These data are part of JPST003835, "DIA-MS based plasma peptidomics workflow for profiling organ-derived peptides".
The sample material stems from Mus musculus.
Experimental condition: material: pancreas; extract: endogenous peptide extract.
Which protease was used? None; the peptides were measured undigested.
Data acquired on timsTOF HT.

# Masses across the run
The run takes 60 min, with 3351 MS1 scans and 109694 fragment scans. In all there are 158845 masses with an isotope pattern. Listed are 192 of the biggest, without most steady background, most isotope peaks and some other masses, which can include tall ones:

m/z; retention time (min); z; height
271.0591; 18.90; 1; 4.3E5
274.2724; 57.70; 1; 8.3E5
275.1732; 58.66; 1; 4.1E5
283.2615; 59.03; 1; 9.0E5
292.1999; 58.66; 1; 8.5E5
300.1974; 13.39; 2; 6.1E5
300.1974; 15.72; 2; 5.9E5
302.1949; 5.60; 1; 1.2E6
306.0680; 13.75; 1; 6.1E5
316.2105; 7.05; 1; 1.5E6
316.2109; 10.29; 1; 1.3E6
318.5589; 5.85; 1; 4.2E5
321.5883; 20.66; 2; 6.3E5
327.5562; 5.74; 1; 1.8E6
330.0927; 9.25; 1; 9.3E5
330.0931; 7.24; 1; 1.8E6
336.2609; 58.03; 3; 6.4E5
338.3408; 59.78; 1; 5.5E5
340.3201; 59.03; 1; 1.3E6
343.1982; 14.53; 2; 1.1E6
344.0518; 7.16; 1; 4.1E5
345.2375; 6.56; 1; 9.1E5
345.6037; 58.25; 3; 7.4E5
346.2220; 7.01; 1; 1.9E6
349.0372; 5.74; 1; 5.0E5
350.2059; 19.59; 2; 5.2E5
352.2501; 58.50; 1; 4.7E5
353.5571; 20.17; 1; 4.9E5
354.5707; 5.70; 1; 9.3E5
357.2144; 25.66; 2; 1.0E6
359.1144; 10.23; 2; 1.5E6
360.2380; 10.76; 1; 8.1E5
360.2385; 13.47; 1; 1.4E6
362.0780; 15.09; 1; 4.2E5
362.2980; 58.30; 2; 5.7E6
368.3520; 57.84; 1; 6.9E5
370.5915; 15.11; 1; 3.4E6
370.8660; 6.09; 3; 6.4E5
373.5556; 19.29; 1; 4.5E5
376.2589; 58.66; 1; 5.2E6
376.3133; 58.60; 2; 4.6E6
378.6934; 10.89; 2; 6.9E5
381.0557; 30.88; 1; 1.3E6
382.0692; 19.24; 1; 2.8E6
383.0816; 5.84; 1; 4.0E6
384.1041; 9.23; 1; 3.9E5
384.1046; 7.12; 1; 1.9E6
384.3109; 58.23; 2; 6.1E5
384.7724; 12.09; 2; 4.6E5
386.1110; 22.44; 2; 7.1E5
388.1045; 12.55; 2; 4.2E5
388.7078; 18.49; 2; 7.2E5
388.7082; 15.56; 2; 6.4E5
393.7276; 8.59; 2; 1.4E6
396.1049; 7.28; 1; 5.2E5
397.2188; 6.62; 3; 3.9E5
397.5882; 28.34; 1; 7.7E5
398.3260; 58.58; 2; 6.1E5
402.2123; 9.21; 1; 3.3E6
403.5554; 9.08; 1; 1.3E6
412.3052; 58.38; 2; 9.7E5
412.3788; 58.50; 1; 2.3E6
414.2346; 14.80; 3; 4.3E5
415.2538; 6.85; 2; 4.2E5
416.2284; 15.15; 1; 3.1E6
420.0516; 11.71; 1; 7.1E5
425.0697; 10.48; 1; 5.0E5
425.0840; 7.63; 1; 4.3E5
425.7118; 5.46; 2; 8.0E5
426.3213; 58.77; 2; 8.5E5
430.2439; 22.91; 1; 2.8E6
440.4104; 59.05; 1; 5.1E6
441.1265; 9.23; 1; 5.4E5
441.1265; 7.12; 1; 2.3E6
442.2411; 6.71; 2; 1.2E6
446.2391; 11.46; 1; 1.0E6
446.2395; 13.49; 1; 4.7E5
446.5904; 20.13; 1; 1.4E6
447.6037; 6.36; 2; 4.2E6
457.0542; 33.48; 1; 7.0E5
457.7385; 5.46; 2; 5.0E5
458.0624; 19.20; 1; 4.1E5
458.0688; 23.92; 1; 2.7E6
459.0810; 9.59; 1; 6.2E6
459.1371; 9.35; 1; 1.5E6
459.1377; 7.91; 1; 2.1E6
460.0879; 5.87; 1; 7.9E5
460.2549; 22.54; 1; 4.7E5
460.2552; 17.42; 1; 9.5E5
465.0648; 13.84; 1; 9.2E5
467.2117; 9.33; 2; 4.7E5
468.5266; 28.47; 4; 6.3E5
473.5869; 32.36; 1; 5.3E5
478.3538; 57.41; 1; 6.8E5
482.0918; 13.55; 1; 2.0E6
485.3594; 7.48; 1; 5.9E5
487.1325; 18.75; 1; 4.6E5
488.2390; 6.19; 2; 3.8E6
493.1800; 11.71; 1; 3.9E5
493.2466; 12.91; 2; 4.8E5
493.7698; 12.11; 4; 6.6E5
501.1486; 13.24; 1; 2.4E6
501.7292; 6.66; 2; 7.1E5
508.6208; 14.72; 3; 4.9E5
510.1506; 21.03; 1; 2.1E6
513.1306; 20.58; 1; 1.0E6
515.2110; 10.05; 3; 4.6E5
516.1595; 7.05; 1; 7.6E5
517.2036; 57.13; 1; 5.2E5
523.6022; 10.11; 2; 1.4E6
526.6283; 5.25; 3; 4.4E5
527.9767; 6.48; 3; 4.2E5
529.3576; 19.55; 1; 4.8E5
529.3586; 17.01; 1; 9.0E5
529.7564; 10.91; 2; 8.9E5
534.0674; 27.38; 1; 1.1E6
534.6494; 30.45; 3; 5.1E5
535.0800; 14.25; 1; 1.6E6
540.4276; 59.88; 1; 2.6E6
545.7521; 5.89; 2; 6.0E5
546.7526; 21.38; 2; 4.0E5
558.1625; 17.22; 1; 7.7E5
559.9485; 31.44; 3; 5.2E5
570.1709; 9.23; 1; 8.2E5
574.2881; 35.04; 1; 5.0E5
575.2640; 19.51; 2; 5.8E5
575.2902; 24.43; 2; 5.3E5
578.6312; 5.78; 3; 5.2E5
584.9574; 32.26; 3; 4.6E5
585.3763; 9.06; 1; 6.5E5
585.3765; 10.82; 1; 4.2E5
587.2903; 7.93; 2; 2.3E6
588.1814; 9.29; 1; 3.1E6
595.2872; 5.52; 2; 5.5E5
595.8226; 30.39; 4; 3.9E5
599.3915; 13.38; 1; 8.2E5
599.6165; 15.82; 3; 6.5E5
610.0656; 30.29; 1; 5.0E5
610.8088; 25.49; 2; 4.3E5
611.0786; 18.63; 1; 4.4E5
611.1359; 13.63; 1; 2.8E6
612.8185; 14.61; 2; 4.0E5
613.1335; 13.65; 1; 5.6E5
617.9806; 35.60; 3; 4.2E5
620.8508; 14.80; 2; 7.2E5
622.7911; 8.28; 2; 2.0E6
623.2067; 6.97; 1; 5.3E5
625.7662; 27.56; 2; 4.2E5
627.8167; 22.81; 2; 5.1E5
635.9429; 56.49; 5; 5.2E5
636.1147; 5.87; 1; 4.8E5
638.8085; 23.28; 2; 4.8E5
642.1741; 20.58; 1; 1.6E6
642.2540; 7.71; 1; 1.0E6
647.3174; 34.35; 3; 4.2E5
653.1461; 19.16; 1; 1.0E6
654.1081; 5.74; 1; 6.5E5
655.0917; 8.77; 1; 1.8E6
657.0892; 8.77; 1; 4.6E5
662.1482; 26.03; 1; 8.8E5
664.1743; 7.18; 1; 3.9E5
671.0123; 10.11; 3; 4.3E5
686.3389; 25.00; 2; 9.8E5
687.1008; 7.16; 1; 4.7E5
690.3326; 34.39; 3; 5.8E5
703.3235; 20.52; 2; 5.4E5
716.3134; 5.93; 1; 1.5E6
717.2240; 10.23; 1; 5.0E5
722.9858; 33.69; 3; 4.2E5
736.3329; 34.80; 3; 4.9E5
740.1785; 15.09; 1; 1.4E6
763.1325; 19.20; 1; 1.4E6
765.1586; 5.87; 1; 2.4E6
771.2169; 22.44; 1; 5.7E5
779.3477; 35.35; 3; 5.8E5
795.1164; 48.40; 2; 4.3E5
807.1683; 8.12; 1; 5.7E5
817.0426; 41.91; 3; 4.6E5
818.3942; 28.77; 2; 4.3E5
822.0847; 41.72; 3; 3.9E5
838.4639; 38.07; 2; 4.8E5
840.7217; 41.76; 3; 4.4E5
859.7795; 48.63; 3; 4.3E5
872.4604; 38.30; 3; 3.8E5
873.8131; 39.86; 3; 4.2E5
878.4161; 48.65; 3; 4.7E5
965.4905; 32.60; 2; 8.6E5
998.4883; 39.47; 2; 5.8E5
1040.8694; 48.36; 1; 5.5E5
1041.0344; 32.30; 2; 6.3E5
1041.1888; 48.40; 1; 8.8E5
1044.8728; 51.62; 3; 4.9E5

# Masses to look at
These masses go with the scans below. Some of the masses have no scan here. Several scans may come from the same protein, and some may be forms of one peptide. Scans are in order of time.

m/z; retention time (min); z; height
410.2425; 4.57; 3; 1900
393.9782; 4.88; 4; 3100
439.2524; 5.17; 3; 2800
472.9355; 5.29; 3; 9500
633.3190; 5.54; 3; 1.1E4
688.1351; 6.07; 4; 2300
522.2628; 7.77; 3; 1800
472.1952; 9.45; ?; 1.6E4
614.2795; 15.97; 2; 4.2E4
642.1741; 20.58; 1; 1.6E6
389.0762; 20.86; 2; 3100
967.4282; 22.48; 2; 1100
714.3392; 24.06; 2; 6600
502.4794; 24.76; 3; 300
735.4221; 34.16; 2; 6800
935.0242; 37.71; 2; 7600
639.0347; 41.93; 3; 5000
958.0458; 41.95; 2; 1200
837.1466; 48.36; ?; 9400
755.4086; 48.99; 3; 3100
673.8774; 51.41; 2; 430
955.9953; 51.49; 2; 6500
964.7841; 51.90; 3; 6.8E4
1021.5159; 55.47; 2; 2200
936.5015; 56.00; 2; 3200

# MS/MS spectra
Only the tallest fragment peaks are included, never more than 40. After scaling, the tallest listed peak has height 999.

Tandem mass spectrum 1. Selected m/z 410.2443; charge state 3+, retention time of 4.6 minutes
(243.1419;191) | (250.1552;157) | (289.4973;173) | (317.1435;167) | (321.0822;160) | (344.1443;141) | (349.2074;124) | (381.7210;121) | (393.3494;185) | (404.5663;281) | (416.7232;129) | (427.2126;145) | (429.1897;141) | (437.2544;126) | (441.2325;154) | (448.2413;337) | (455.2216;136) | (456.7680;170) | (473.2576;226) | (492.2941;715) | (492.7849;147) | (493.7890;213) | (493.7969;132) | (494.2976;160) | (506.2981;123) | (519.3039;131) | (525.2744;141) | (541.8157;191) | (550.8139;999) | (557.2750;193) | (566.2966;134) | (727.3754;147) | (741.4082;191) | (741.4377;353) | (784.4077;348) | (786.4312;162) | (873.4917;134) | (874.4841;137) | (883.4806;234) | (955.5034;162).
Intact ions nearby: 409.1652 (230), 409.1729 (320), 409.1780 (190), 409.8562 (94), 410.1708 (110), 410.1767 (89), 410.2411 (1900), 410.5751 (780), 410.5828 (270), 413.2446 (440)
Peak labels:
243.1419,b2+
404.5663,prec-NH3+++
437.2544,y8++
448.2413,b8-NH3++
493.7890,y9++
506.2981,b9++
541.8157,b10++
550.8139,y10++
741.4377,b6+
873.4917,y8+
Candidate peptides:
1) KNITQRGNVAK (confidence 98%)
Source protein: Stress-associated endoplasmic reticulum protein 1 (Serp1, Q9Z1W5) (or a close relative)

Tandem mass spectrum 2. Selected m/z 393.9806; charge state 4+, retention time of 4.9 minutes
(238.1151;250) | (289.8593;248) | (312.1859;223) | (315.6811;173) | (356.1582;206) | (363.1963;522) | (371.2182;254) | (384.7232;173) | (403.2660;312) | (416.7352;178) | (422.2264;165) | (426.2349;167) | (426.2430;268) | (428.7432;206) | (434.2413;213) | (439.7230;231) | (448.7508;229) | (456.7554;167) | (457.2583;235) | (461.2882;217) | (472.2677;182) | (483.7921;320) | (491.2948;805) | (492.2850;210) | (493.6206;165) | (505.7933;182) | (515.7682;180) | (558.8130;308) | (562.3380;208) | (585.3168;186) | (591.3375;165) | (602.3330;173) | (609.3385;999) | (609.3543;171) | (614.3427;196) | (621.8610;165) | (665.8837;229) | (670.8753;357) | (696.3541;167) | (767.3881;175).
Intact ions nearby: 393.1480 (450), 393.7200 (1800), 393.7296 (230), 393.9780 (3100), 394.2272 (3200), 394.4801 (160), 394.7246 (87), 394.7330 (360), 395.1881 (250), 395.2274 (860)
Peak labels:
363.1963,y3+
371.2182,b6++
416.7352,y8++
456.7554,b8++
491.2948,y4+
558.8130,y10++
562.3380,y5+
609.3385,y11++
665.8837,y12++
Candidate peptides:
1) KNITQRGNVAKTSR (confidence 99%)
Source protein: Stress-associated endoplasmic reticulum protein 1 (Serp1, Q9Z1W5)

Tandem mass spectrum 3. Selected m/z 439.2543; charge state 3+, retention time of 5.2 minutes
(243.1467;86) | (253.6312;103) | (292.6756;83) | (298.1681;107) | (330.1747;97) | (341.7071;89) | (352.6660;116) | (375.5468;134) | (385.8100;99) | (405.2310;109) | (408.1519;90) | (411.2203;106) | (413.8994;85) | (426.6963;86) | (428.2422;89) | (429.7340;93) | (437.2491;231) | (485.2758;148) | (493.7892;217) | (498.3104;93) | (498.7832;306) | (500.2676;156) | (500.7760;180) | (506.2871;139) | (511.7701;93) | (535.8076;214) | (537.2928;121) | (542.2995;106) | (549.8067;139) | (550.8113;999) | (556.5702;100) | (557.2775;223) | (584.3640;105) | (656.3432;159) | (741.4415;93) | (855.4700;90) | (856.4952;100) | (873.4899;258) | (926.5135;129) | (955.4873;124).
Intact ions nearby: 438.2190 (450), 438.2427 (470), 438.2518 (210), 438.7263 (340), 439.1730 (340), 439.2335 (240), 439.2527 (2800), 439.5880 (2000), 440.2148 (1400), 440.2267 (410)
Against scan 1, this peptide measures about 87.03 Da heavier. Shared peaks include scan 1's y8+, y8++, y9++ and y10++. Moved by the same mass, divided by the ion's charge: scan 1's b2+ to 330.1747 (b3+ here), b9++ to 549.8067 (b10++ here).
Peak labels:
243.1467,int KN
330.1747,b3+
428.2422,y8-H2O++
437.2491,y8++
485.2758,y9-NH3++
493.7892,y9++
500.2676,b9++
542.2995,y10-NH3++
549.8067,b10++
550.8113,y10++
855.4700,y8-H2O+
873.4899,y8+
Candidate peptides:
1) SKNITQRGNVAK (confidence 90%)
Source protein: Stress-associated endoplasmic reticulum protein 1 (Serp1, Q9Z1W5) (or a close relative)

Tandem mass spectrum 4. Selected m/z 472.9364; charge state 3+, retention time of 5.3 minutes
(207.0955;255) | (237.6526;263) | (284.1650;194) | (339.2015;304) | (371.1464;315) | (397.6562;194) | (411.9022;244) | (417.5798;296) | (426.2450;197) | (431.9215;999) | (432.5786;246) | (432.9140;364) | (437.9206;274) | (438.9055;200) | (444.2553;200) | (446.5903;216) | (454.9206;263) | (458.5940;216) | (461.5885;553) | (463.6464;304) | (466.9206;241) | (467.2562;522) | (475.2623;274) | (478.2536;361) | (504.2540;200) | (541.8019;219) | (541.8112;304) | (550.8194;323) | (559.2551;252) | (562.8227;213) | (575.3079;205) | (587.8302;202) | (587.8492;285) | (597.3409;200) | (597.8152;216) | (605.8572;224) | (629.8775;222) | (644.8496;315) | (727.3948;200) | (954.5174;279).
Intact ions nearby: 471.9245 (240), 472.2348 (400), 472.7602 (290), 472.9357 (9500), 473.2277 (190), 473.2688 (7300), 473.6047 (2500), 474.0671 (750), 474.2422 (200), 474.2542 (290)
Relative to scan 1, this peptide measures about 188.08 Da heavier. The peaks in common include that scan's b10++. Moved by the same mass, divided by the ion's charge: scan 1's y9++ to 587.8302 (y11++ here), y10++ to 644.8496 (y12++ here).
Peak labels:
207.0955,y2+
284.1650,b5-H2O++
339.2015,b3-NH3+
467.2562,prec-NH3+++
541.8112,b10++
587.8302,y11++
597.3409,b11-NH3++
605.8572,b11++
644.8496,y12++
Candidate peptides:
1) KNITQRGNVAKTS (confidence 75%)
Source protein: Stress-associated endoplasmic reticulum protein 1 (Serp1, Q9Z1W5), if the peptide is right

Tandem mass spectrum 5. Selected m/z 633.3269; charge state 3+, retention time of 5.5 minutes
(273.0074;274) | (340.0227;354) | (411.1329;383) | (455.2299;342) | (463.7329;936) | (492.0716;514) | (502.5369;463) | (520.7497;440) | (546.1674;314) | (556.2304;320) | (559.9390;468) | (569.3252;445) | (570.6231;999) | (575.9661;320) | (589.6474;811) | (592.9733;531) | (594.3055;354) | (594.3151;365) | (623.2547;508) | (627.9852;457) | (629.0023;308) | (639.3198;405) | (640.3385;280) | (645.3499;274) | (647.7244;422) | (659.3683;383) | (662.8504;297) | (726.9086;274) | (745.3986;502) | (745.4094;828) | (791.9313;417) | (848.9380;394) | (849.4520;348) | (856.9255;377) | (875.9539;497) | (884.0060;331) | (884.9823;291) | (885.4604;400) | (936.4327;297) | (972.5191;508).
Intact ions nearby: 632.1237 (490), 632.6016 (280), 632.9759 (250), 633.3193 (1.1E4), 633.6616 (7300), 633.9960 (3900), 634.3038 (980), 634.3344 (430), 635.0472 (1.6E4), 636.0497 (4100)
Peak labels:
463.7329,b8++
520.7497,b9++
589.6474,y16+++
662.8504,y12++
726.9086,y13++
745.3986,y7+
972.5191,y9+
Candidate peptides:
1) MANEKHSKNITQRGNVA (confidence 90%)
Source protein: Stress-associated endoplasmic reticulum protein 1 (Serp1, Q9Z1W5) (or a close relative)

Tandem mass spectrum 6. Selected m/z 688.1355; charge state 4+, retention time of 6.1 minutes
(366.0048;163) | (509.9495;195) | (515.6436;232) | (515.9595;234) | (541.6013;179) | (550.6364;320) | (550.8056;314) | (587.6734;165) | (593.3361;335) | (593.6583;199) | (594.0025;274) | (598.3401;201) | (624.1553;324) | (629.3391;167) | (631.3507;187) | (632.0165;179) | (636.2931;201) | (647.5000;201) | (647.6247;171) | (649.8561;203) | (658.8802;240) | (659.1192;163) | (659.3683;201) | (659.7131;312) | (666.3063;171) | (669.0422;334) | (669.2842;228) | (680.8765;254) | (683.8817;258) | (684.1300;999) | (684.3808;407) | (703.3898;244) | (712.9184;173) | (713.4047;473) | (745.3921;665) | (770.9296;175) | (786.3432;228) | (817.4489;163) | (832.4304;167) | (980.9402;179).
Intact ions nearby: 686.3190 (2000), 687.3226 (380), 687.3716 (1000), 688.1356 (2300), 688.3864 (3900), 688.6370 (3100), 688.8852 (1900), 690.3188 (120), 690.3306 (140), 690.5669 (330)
Peak labels:
550.6364,b14+++
550.8056,y10++
593.3361,b15+++
631.3507,b16+++
669.0422,b17+++
683.8817,prec-NH3++++
713.4047,b12++
745.3921,y7+
Candidate peptides:
1) VAKQRIRMANEKHSKNITQRGNVA (confidence 60%)
Source protein: Stress-associated endoplasmic reticulum protein 1 (Serp1, Q9Z1W5) (or a close relative), if the peptide is right

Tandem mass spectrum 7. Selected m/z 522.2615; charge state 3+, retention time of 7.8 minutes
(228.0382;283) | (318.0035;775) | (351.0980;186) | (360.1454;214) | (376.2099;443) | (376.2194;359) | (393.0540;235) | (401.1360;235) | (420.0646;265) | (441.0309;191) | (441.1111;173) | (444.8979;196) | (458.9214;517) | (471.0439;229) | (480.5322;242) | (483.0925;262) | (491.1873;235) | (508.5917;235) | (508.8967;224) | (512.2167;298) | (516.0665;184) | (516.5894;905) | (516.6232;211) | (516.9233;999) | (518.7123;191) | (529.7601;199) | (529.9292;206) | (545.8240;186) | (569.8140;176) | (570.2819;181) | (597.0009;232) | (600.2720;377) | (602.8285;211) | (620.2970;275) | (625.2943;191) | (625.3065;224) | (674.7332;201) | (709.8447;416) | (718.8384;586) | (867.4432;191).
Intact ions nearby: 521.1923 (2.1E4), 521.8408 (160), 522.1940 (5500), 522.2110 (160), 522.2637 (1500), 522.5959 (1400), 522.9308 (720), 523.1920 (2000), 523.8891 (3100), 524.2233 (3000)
Peak labels:
376.2099,y6++
512.2167,b5-NH3+
516.5894,prec-NH3+++
516.9233,prec-NH3+++ isotope
600.2720,b6+
709.8447,b13++
718.8384,y13++
Candidate peptides:
1) KGDNNAVDDRGLYK (confidence 90%)
Source protein: Signal peptidase complex catalytic subunit SEC11A (Sec11a, Q9R0P6)

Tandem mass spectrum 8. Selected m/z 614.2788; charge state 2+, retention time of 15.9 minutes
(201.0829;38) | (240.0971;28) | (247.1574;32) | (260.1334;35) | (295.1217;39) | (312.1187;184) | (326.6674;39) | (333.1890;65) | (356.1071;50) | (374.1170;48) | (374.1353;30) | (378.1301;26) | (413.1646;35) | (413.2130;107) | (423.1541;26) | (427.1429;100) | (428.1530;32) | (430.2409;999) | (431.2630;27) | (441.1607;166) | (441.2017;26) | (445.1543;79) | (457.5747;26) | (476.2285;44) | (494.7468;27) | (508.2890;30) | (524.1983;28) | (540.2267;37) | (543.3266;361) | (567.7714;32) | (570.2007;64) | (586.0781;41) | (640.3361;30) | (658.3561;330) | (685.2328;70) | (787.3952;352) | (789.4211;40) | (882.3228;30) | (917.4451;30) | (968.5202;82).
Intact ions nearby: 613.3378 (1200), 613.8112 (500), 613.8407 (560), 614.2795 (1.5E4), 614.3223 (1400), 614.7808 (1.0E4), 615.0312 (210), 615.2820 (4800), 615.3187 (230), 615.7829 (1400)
Peak labels:
312.1187,b3+
333.1890,y3+
356.1071,int EED-H2O
374.1170,int EED
413.1646,a4+
413.2130,y4-NH3+
423.1541,b4-H2O+
430.2409,y4+
441.1607,b4+
445.1543,int AEED
543.3266,y5+
570.2007,b5+
640.3361,y6-H2O+
658.3561,y6+
685.2328,b6+
787.3952,y7+
Candidate peptides:
1) [Gln->pyro-Glu]-QEAEEDLPSAR (confidence 99%)
Source protein: Lithostathine-1 (Reg1, P43137)

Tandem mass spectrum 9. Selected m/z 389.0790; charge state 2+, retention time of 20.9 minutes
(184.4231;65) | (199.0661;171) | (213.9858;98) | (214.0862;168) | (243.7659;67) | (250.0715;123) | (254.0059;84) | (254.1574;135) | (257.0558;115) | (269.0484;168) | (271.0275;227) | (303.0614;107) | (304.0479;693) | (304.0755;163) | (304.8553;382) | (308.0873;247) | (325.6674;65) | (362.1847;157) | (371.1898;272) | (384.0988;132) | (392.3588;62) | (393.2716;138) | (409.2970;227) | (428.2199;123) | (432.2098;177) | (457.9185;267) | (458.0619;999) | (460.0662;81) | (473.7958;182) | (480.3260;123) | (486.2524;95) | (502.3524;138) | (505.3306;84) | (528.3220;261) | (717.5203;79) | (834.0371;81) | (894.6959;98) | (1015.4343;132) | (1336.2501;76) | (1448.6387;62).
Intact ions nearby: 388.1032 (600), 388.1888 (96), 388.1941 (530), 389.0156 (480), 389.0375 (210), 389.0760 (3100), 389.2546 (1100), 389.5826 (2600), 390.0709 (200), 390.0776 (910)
Peak labels: none made
Candidate peptides: not identified

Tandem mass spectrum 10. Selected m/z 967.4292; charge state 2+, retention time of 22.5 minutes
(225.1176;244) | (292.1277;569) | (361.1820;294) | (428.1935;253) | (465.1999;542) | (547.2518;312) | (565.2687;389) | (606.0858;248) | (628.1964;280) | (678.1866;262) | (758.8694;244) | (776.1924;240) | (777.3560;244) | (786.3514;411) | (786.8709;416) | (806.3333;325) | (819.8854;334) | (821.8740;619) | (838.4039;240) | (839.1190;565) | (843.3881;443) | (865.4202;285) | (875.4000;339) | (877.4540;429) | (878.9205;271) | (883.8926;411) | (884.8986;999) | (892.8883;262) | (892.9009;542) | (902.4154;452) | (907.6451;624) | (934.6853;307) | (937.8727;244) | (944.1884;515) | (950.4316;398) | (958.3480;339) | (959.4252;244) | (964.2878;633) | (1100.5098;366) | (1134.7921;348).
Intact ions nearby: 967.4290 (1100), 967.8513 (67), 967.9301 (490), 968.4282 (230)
Peak labels:
292.1277,b2+
428.1935,b4-H2O+
465.1999,y4+
547.2518,b5+
806.3333,b8+
821.8740,y16++
883.8926,b17-H2O++
892.9009,b17++
Candidate peptides:
1) YQGPTGDSSATFEKESVM (confidence 90%)
Source protein: Neutral amino acid transporter B(0) (Slc1a5, P51912)

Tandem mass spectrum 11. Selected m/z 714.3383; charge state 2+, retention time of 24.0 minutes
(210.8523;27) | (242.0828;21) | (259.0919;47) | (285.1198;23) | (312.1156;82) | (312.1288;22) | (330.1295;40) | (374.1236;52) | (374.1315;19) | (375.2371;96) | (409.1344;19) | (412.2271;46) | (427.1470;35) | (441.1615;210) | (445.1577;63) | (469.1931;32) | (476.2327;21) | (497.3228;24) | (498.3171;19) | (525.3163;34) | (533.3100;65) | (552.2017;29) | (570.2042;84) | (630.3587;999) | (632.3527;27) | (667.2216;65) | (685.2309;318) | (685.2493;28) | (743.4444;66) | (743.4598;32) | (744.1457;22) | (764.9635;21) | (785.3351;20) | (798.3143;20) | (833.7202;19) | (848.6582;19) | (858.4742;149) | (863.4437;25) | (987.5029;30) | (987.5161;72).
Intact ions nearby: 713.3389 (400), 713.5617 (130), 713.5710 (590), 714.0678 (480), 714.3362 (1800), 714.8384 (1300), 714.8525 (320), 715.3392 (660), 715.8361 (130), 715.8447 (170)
Compared with scan 8, the neutral mass is about 200.12 Da heavier. The peaks in common include scan 8's b3+, b4+, b5+ and b6+. Shifted by that mass: that scan's y3+ to 533.3100 (y5+ here), y4+ to 630.3587 (y6+ here), y5+ to 743.4444 (y7+ here), y6+ to 858.4742 (y8+ here), y7+ to 987.5161 (y9+ here).
Peak labels:
259.0919,int EE
312.1156,b3+
330.1295,int EAE
374.1236,int EED
375.2371,y3+
441.1615,b4+
445.1577,int AEED
525.3163,int PSARI
533.3100,y5+
552.2017,b5-H2O+
570.2042,b5+
630.3587,y6+
667.2216,b6-H2O+
685.2309,b6+
743.4444,y7+
798.3143,b7+
858.4742,y8+
987.5161,y9+
Candidate peptides:
1) [Gln->pyro-Glu]-QEAEEDLPSARIS (confidence 99%)
Source protein: Lithostathine-1 (Reg1, P43137)

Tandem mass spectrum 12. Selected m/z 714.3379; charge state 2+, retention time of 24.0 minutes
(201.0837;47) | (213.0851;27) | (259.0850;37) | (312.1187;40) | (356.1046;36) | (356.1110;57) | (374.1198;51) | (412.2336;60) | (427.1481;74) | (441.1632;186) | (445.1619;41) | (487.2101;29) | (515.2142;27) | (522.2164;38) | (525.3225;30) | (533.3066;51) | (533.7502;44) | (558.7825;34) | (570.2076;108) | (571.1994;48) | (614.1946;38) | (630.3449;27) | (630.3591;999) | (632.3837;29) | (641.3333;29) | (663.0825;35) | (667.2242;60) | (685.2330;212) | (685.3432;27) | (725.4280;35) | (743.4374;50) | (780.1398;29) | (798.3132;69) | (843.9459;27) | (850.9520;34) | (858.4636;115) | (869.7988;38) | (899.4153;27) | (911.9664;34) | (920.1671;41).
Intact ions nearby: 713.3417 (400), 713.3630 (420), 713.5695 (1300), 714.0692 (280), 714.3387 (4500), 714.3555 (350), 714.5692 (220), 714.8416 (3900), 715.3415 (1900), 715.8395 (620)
The same precursor as scan 11 and at about the same time. Recurring here: scan 11's b4+, b5+, b6+, b7+, y5+, y6+, y7+ and y8+.
Peak labels:
213.0851,a2+
312.1187,b3+
356.1110,int EED-H2O
374.1198,int EED
412.2336,int PSAR
441.1632,b4+
533.3066,y5+
558.7825,y10++
570.2076,b5+
630.3591,y6+
667.2242,b6-H2O+
685.2330,b6+
725.4280,y7-H2O+
743.4374,y7+
798.3132,b7+
858.4636,y8+
Candidate peptides:
1) [Gln->pyro-Glu]-QEAEEDLPSARIS (confidence 99%)
Source protein: Lithostathine-1 (Reg1, P43137)

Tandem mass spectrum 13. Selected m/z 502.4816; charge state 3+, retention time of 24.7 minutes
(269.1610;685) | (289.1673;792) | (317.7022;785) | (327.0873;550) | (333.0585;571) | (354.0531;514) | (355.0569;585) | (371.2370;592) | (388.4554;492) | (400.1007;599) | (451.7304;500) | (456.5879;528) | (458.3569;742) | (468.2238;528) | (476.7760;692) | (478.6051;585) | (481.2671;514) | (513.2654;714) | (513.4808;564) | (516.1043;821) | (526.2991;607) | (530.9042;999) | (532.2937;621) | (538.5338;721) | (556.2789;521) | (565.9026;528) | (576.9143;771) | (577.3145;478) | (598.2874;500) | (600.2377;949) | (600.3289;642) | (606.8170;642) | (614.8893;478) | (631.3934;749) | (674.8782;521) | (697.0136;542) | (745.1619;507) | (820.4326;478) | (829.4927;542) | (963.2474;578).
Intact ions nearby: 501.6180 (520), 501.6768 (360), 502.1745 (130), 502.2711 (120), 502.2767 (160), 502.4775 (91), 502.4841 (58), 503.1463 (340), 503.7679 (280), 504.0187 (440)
Peak labels: none made
Candidate peptides:
1) GGDSDYDDDDDDDS (confidence 60%)
Source protein: Bromodomain adjacent to zinc finger domain protein 2B (Baz2b, A2AUY4), if the peptide is right

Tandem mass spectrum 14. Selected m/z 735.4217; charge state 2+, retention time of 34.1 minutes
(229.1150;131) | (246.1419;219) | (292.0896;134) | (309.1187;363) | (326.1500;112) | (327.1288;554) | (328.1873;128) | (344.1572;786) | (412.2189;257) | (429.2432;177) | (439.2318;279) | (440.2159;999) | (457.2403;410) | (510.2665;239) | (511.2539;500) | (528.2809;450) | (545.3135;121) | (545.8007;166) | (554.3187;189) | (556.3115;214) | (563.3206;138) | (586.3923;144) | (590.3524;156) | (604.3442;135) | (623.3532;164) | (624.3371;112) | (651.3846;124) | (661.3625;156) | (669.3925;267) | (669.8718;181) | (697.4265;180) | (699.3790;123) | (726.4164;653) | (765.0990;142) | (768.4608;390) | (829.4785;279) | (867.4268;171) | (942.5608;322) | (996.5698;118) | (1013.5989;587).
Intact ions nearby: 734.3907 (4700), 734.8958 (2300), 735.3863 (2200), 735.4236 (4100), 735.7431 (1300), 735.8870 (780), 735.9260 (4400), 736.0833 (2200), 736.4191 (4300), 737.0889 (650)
Peak labels:
229.1150,y2-NH3+
246.1419,y2+
326.1500,b3-H2O+
327.1288,b3-NH3+
328.1873,y3-NH3+
344.1572,b3+
429.2432,a4+
439.2318,b4-H2O+
440.2159,b4-NH3+
457.2403,b4+
510.2665,b5-H2O+
511.2539,b5-NH3+
528.2809,b5+
563.3206,b10++
586.3923,y5+
623.3532,b6-H2O+
624.3371,b6-NH3+
661.3625,b12-NH3++
669.8718,b12++
697.4265,y6-H2O+
726.4164,prec-H2O++
829.4785,y7+
867.4268,b8-NH3+
942.5608,y8+
996.5698,y9-NH3+
1013.5989,y9+
Candidate peptides:
1) QSQIALNEKLVNL (confidence 99%)
Source protein: Eukaryotic translation initiation factor 3 subunit F (Eif3f, Q9DCH4)

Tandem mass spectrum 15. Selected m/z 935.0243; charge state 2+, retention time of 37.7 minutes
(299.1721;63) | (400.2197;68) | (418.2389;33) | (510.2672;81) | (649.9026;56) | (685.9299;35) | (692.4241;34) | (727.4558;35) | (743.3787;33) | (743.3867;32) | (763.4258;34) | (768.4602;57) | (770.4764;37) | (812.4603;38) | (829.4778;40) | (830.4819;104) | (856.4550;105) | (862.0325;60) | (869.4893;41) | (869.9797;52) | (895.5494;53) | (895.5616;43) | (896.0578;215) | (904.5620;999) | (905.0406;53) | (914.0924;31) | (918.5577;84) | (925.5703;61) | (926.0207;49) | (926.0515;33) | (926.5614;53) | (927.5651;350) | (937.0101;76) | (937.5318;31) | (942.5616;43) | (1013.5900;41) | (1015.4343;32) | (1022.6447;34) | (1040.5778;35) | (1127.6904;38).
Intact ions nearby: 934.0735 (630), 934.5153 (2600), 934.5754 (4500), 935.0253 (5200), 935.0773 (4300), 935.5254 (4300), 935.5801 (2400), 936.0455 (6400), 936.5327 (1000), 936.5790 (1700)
Compared with scan 14, the neutral mass is about 399.21 Da heavier. Recurring here: that scan's y7+, y8+ and y9+. Moved by the same mass, divided by the ion's charge: scan 14's b3+ to 743.3787 (b7+ here), b4+ to 856.4550 (b8+ here), b12++ to 869.4893 (b16++ here).
Peak labels:
299.1721,b3+
400.2197,b4+
510.2672,b5-H2O+
743.3787,b7+
812.4603,b15++
829.4778,y7+
856.4550,b8+
869.4893,b16++
926.0207,prec-H2O++
942.5616,y8+
1013.5900,y9+
1040.5778,b10+
Candidate peptides:
1) ANLTQSQIALNEKLVNL (confidence 99%)
Source protein: Eukaryotic translation initiation factor 3 subunit F (Eif3f, Q9DCH4)

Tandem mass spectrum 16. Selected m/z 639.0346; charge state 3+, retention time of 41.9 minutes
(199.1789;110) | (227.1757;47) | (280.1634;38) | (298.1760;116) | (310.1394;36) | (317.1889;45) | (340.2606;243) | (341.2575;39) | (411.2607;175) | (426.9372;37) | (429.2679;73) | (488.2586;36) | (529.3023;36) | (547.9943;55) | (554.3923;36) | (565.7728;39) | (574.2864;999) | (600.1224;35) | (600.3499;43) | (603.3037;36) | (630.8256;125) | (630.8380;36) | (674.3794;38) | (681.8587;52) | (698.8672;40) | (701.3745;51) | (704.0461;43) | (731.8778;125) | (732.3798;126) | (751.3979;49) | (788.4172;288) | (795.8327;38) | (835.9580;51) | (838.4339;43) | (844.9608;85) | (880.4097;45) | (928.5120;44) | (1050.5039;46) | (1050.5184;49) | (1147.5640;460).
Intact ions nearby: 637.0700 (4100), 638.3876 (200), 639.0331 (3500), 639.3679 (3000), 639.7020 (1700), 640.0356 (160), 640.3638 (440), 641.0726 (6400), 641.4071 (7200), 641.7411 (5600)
Peak labels:
199.1789,a2+
227.1757,b2+
310.1394,y2+
340.2606,b3+
429.2679,int ILTT
554.3923,b5+
565.7728,y9-NH3++
574.2864,y9++
603.3037,y4+
630.8256,y10++
701.3745,int PGLNYR
731.8778,y12++
732.3798,y12++ isotope
788.4172,y13++
835.9580,y14-H2O++
844.9608,y14++
880.4097,y6+
1050.5184,y8+
1147.5640,y9+
Candidate peptides:
1) LLILTTIPGLNYRHYQ (confidence 99%)
Source protein: Epididymis-specific alpha-mannosidase (Man2b2, O54782)

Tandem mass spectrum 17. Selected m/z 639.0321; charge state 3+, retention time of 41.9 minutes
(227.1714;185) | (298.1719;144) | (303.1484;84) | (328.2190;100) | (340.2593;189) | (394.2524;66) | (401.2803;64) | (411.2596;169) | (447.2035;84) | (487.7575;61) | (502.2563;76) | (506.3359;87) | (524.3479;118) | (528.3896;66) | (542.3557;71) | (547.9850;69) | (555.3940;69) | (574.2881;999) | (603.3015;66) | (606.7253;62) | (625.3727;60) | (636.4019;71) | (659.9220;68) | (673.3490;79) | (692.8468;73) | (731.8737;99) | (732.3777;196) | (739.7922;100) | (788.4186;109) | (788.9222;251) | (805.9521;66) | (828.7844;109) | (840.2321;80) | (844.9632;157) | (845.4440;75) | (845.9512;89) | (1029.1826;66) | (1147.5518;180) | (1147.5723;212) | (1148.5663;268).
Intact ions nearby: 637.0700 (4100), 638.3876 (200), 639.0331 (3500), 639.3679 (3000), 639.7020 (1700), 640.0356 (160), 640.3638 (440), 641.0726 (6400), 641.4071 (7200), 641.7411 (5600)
The same precursor as scan 16 and at about the same time. Recurring here: that scan's b2+, b3+, y4+, y9+, y9++, y12++, y13++ and y14++.
Peak labels:
227.1714,b2+
340.2593,b3+
447.2035,y3+
574.2881,y9++
603.3015,y4+
731.8737,y12++
788.4186,y13++
844.9632,y14++
1147.5723,y9+
1148.5663,y9+ isotope
Candidate peptides:
1) LLILTTIPGLNYRHYQ (confidence 90%)
Source protein: Epididymis-specific alpha-mannosidase (Man2b2, O54782)

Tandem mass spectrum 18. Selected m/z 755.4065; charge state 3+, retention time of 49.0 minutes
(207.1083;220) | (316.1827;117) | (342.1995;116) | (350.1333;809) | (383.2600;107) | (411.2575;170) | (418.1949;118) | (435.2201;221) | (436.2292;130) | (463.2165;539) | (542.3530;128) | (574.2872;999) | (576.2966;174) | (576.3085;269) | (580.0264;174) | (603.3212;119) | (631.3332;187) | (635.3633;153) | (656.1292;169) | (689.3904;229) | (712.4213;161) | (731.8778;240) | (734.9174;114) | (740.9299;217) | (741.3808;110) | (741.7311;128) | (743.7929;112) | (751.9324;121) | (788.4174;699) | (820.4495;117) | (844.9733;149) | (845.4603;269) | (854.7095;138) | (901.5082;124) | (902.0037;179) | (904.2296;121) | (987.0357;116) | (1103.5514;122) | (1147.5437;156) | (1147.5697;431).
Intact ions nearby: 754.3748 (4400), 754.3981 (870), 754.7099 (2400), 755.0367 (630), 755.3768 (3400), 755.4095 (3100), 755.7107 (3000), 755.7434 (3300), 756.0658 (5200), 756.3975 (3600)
Compared with scan 16, the neutral mass is about 349.12 Da heavier. The peaks in common include scan 16's y9+, y9++, y12++, y13++ and y14++. Shifted by that mass: that scan's b3+ to 689.3904 (b6+ here).
Peak labels:
350.1333,b3+
463.2165,b4+
574.2872,y9++
576.3085,b5+
689.3904,b6+
731.8778,y12++
788.4174,y13++
844.9733,y14++
901.5082,y15++
902.0037,y15++ isotope
1147.5697,y9+
Candidate peptides:
1) AYDLLILTTIPGLNYRHYQ (confidence 90%)
Source protein: Epididymis-specific alpha-mannosidase (Man2b2, O54782)

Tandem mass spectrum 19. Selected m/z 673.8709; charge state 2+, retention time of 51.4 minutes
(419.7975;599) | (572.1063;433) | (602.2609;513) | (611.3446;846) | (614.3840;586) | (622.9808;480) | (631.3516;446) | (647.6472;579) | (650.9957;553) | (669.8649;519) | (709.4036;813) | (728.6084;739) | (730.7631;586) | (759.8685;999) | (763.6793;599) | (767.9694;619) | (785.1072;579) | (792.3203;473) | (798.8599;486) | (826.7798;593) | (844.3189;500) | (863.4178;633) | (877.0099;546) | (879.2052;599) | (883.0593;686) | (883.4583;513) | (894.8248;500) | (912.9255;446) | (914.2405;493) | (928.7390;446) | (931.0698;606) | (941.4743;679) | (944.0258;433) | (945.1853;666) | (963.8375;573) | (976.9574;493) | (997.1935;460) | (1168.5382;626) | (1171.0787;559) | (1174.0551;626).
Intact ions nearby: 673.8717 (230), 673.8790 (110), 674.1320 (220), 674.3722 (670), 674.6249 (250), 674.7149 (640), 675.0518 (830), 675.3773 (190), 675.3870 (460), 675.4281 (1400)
Peak labels: none made
Candidate peptides: none found

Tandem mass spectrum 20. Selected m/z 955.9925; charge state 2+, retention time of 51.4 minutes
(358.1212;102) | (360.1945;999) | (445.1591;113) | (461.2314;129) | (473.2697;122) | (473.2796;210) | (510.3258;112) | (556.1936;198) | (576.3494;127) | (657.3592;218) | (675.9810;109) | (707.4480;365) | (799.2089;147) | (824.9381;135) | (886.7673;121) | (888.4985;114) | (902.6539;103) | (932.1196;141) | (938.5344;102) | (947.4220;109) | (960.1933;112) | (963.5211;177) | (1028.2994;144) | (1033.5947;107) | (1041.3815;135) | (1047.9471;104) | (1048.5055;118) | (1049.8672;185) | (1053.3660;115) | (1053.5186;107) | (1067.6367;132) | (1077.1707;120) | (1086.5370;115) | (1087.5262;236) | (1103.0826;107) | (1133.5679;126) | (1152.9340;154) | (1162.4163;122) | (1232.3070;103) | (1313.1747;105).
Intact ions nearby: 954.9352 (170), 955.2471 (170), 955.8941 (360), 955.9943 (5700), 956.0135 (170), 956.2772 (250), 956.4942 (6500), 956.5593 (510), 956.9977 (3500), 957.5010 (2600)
Peak labels:
358.1212,b3+
360.1945,y3+
445.1591,b4+
473.2796,y4+
556.1936,b5-H2O+
657.3592,y6+
824.9381,b16++
938.5344,y9+
1086.5370,b10+
Candidate peptides:
1) [Acetyl]-ADESETAVKLPAPSLPLM (confidence 90%)
Source protein: Glycylpeptide N-tetradecanoyltransferase 1 (Nmt1, O70310)

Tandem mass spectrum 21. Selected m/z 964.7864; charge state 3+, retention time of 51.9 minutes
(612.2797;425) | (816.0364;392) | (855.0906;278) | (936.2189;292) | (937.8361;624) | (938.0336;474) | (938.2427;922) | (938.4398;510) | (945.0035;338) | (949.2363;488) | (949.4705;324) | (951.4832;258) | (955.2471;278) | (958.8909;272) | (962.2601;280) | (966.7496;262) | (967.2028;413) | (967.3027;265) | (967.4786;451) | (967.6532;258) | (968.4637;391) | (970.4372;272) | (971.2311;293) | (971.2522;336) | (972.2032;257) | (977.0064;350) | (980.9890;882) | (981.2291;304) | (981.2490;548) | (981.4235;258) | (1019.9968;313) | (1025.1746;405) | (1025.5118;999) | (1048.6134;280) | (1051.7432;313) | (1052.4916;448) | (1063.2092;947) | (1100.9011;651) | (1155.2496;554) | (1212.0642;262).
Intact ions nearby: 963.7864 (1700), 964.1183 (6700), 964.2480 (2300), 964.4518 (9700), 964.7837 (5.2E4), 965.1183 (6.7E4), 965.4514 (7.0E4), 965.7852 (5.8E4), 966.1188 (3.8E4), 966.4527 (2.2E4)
Peak labels: none made
Candidate peptides: no peptide assigned

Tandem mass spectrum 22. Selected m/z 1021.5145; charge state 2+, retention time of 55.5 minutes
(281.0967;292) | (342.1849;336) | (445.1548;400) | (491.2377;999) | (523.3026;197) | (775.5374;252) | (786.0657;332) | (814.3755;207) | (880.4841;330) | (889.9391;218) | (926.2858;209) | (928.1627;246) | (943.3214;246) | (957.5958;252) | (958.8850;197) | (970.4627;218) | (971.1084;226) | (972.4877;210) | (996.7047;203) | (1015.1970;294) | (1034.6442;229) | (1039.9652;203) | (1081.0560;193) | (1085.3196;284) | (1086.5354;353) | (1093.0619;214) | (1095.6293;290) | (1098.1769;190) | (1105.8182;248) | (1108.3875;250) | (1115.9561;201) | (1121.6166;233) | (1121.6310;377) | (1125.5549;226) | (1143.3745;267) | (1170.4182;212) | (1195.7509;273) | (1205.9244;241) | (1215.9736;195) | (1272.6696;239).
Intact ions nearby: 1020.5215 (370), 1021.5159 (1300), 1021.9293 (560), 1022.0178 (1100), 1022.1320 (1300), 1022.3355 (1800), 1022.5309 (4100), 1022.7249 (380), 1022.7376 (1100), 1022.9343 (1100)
Relative to scan 20, the neutral mass is about 131.04 Da heavier. The peaks in common include scan 20's b4+ and b10+. Moved by the same mass: scan 20's y3+ to 491.2377 (y4+ here).
Peak labels:
281.0967,y2+
445.1548,b4+
491.2377,y4+
1086.5354,b10+
Candidate peptides:
1) [Acetyl]-ADESETAVKLPAPSLPLMM (confidence 60%)
Source protein: Glycylpeptide N-tetradecanoyltransferase 1 (Nmt1, O70310), if the peptide is right

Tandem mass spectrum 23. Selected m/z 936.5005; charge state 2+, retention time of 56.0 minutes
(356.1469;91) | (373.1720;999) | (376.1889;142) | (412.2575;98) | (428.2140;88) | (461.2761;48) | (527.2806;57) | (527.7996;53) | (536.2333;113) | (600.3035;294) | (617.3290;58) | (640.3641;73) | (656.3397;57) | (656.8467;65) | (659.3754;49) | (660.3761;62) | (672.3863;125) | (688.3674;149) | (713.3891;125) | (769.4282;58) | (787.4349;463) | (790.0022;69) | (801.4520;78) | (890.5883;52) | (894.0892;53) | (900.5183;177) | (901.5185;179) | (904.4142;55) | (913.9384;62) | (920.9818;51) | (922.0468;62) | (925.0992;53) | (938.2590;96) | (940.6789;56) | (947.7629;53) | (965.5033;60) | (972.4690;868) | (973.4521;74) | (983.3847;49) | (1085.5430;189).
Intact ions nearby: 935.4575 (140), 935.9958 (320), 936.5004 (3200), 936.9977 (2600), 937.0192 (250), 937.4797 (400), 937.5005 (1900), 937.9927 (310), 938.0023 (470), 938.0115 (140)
Peak labels:
356.1469,y3-NH3+
373.1720,y3+
376.1889,b3+
412.2575,int LQAV
428.2140,int DLQA
536.2333,y4+
600.3035,b5-NH3+
617.3290,b5+
660.3761,a6+
688.3674,b6+
769.4282,b7-H2O+
787.4349,b7+
900.5183,b8+
901.5185,b8+ isotope
972.4690,y8+
1085.5430,y9+
Candidate peptides:
1) FIDLQAVLPPELYPQE (confidence 90%)
Source protein: Sigma intracellular receptor 2 (Tmem97, Q8VD00)

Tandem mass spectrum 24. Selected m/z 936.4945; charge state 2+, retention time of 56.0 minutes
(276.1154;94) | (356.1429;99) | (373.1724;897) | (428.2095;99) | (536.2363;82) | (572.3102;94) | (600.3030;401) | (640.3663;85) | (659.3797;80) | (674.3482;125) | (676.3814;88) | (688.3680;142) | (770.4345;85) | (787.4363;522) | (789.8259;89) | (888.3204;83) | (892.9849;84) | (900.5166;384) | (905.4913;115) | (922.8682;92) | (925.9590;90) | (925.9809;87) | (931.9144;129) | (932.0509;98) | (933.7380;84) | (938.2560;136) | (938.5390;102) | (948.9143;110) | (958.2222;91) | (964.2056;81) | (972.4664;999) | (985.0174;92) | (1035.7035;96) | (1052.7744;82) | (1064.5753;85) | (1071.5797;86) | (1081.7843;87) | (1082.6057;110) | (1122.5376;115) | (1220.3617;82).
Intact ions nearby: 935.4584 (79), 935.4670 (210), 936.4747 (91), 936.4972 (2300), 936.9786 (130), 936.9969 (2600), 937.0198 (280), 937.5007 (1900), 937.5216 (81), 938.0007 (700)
The same precursor as scan 23 and at about the same time. Recurring here: that scan's b6+, b7+, b8+, y3+, y4+ and y8+.
Peak labels:
356.1429,y3-NH3+
373.1724,y3+
536.2363,y4+
600.3030,b5-NH3+
688.3680,b6+
787.4363,b7+
900.5166,b8+
972.4664,y8+
Candidate peptides:
1) FIDLQAVLPPELYPQE (confidence 90%)
Source protein: Sigma intracellular receptor 2 (Tmem97, Q8VD00)

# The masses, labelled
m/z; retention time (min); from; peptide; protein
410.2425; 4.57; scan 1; KNITQRGNVAK; Serp1 (or a close relative)
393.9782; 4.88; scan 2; KNITQRGNVAKTSR; Serp1
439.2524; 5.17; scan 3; SKNITQRGNVAK; Serp1 (or a close relative)
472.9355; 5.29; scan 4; KNITQRGNVAKTS (uncertain); Serp1, if the peptide is right
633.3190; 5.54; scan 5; MANEKHSKNITQRGNVA; Serp1 (or a close relative)
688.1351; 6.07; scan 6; VAKQRIRMANEKHSKNITQRGNVA (uncertain); Serp1 (or a close relative), if the peptide is right
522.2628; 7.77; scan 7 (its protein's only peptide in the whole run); KGDNNAVDDRGLYK; Sec11a (rests on one peptide)
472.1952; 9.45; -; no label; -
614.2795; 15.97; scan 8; [Gln->pyro-Glu]-QEAEEDLPSAR; Reg1
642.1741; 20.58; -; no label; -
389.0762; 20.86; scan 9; no label; -
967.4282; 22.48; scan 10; YQGPTGDSSATFEKESVM; Slc1a5
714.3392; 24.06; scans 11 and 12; [Gln->pyro-Glu]-QEAEEDLPSARIS; Reg1
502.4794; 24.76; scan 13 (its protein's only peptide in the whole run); GGDSDYDDDDDDDS (uncertain); Baz2b, if the peptide is right (rests on one peptide)
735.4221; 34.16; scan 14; QSQIALNEKLVNL; Eif3f
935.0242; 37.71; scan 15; ANLTQSQIALNEKLVNL; Eif3f
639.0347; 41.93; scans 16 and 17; LLILTTIPGLNYRHYQ; Man2b2
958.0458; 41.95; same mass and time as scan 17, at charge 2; LLILTTIPGLNYRHYQ; Man2b2
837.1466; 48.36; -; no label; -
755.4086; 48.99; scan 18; AYDLLILTTIPGLNYRHYQ; Man2b2
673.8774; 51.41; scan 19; no label; -
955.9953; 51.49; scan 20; [Acetyl]-ADESETAVKLPAPSLPLM; Nmt1
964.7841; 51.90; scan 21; no label; -
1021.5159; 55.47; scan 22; [Acetyl]-ADESETAVKLPAPSLPLMM (uncertain); Nmt1, if the peptide is right
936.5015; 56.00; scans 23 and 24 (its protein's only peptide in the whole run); FIDLQAVLPPELYPQE; Tmem97 (rests on one peptide)

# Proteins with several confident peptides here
- Scans 1, 2, 3 and 5: 4 peptides of Stress-associated endoplasmic reticulum protein 1 (Serp1, Q9Z1W5). These scans cover residues 9-29 of its 66 residues. 3 of the peptides could also come from a close relative. Scans 4 and 6 may belong here too.
- Scans 8, 11 and 12: 2 peptides of Lithostathine-1 (Reg1, P43137). These scans cover residues 22-34 of its 165 residues.
- Scans 14 and 15: 2 peptides of Eukaryotic translation initiation factor 3 subunit F (Eif3f, Q9DCH4). These scans cover residues 345-361 of its 361 residues.
- Scans 16, 17 and 18: 2 peptides of Epididymis-specific alpha-mannosidase (Man2b2, O54782). These scans cover residues 535-553 of its 1018 residues.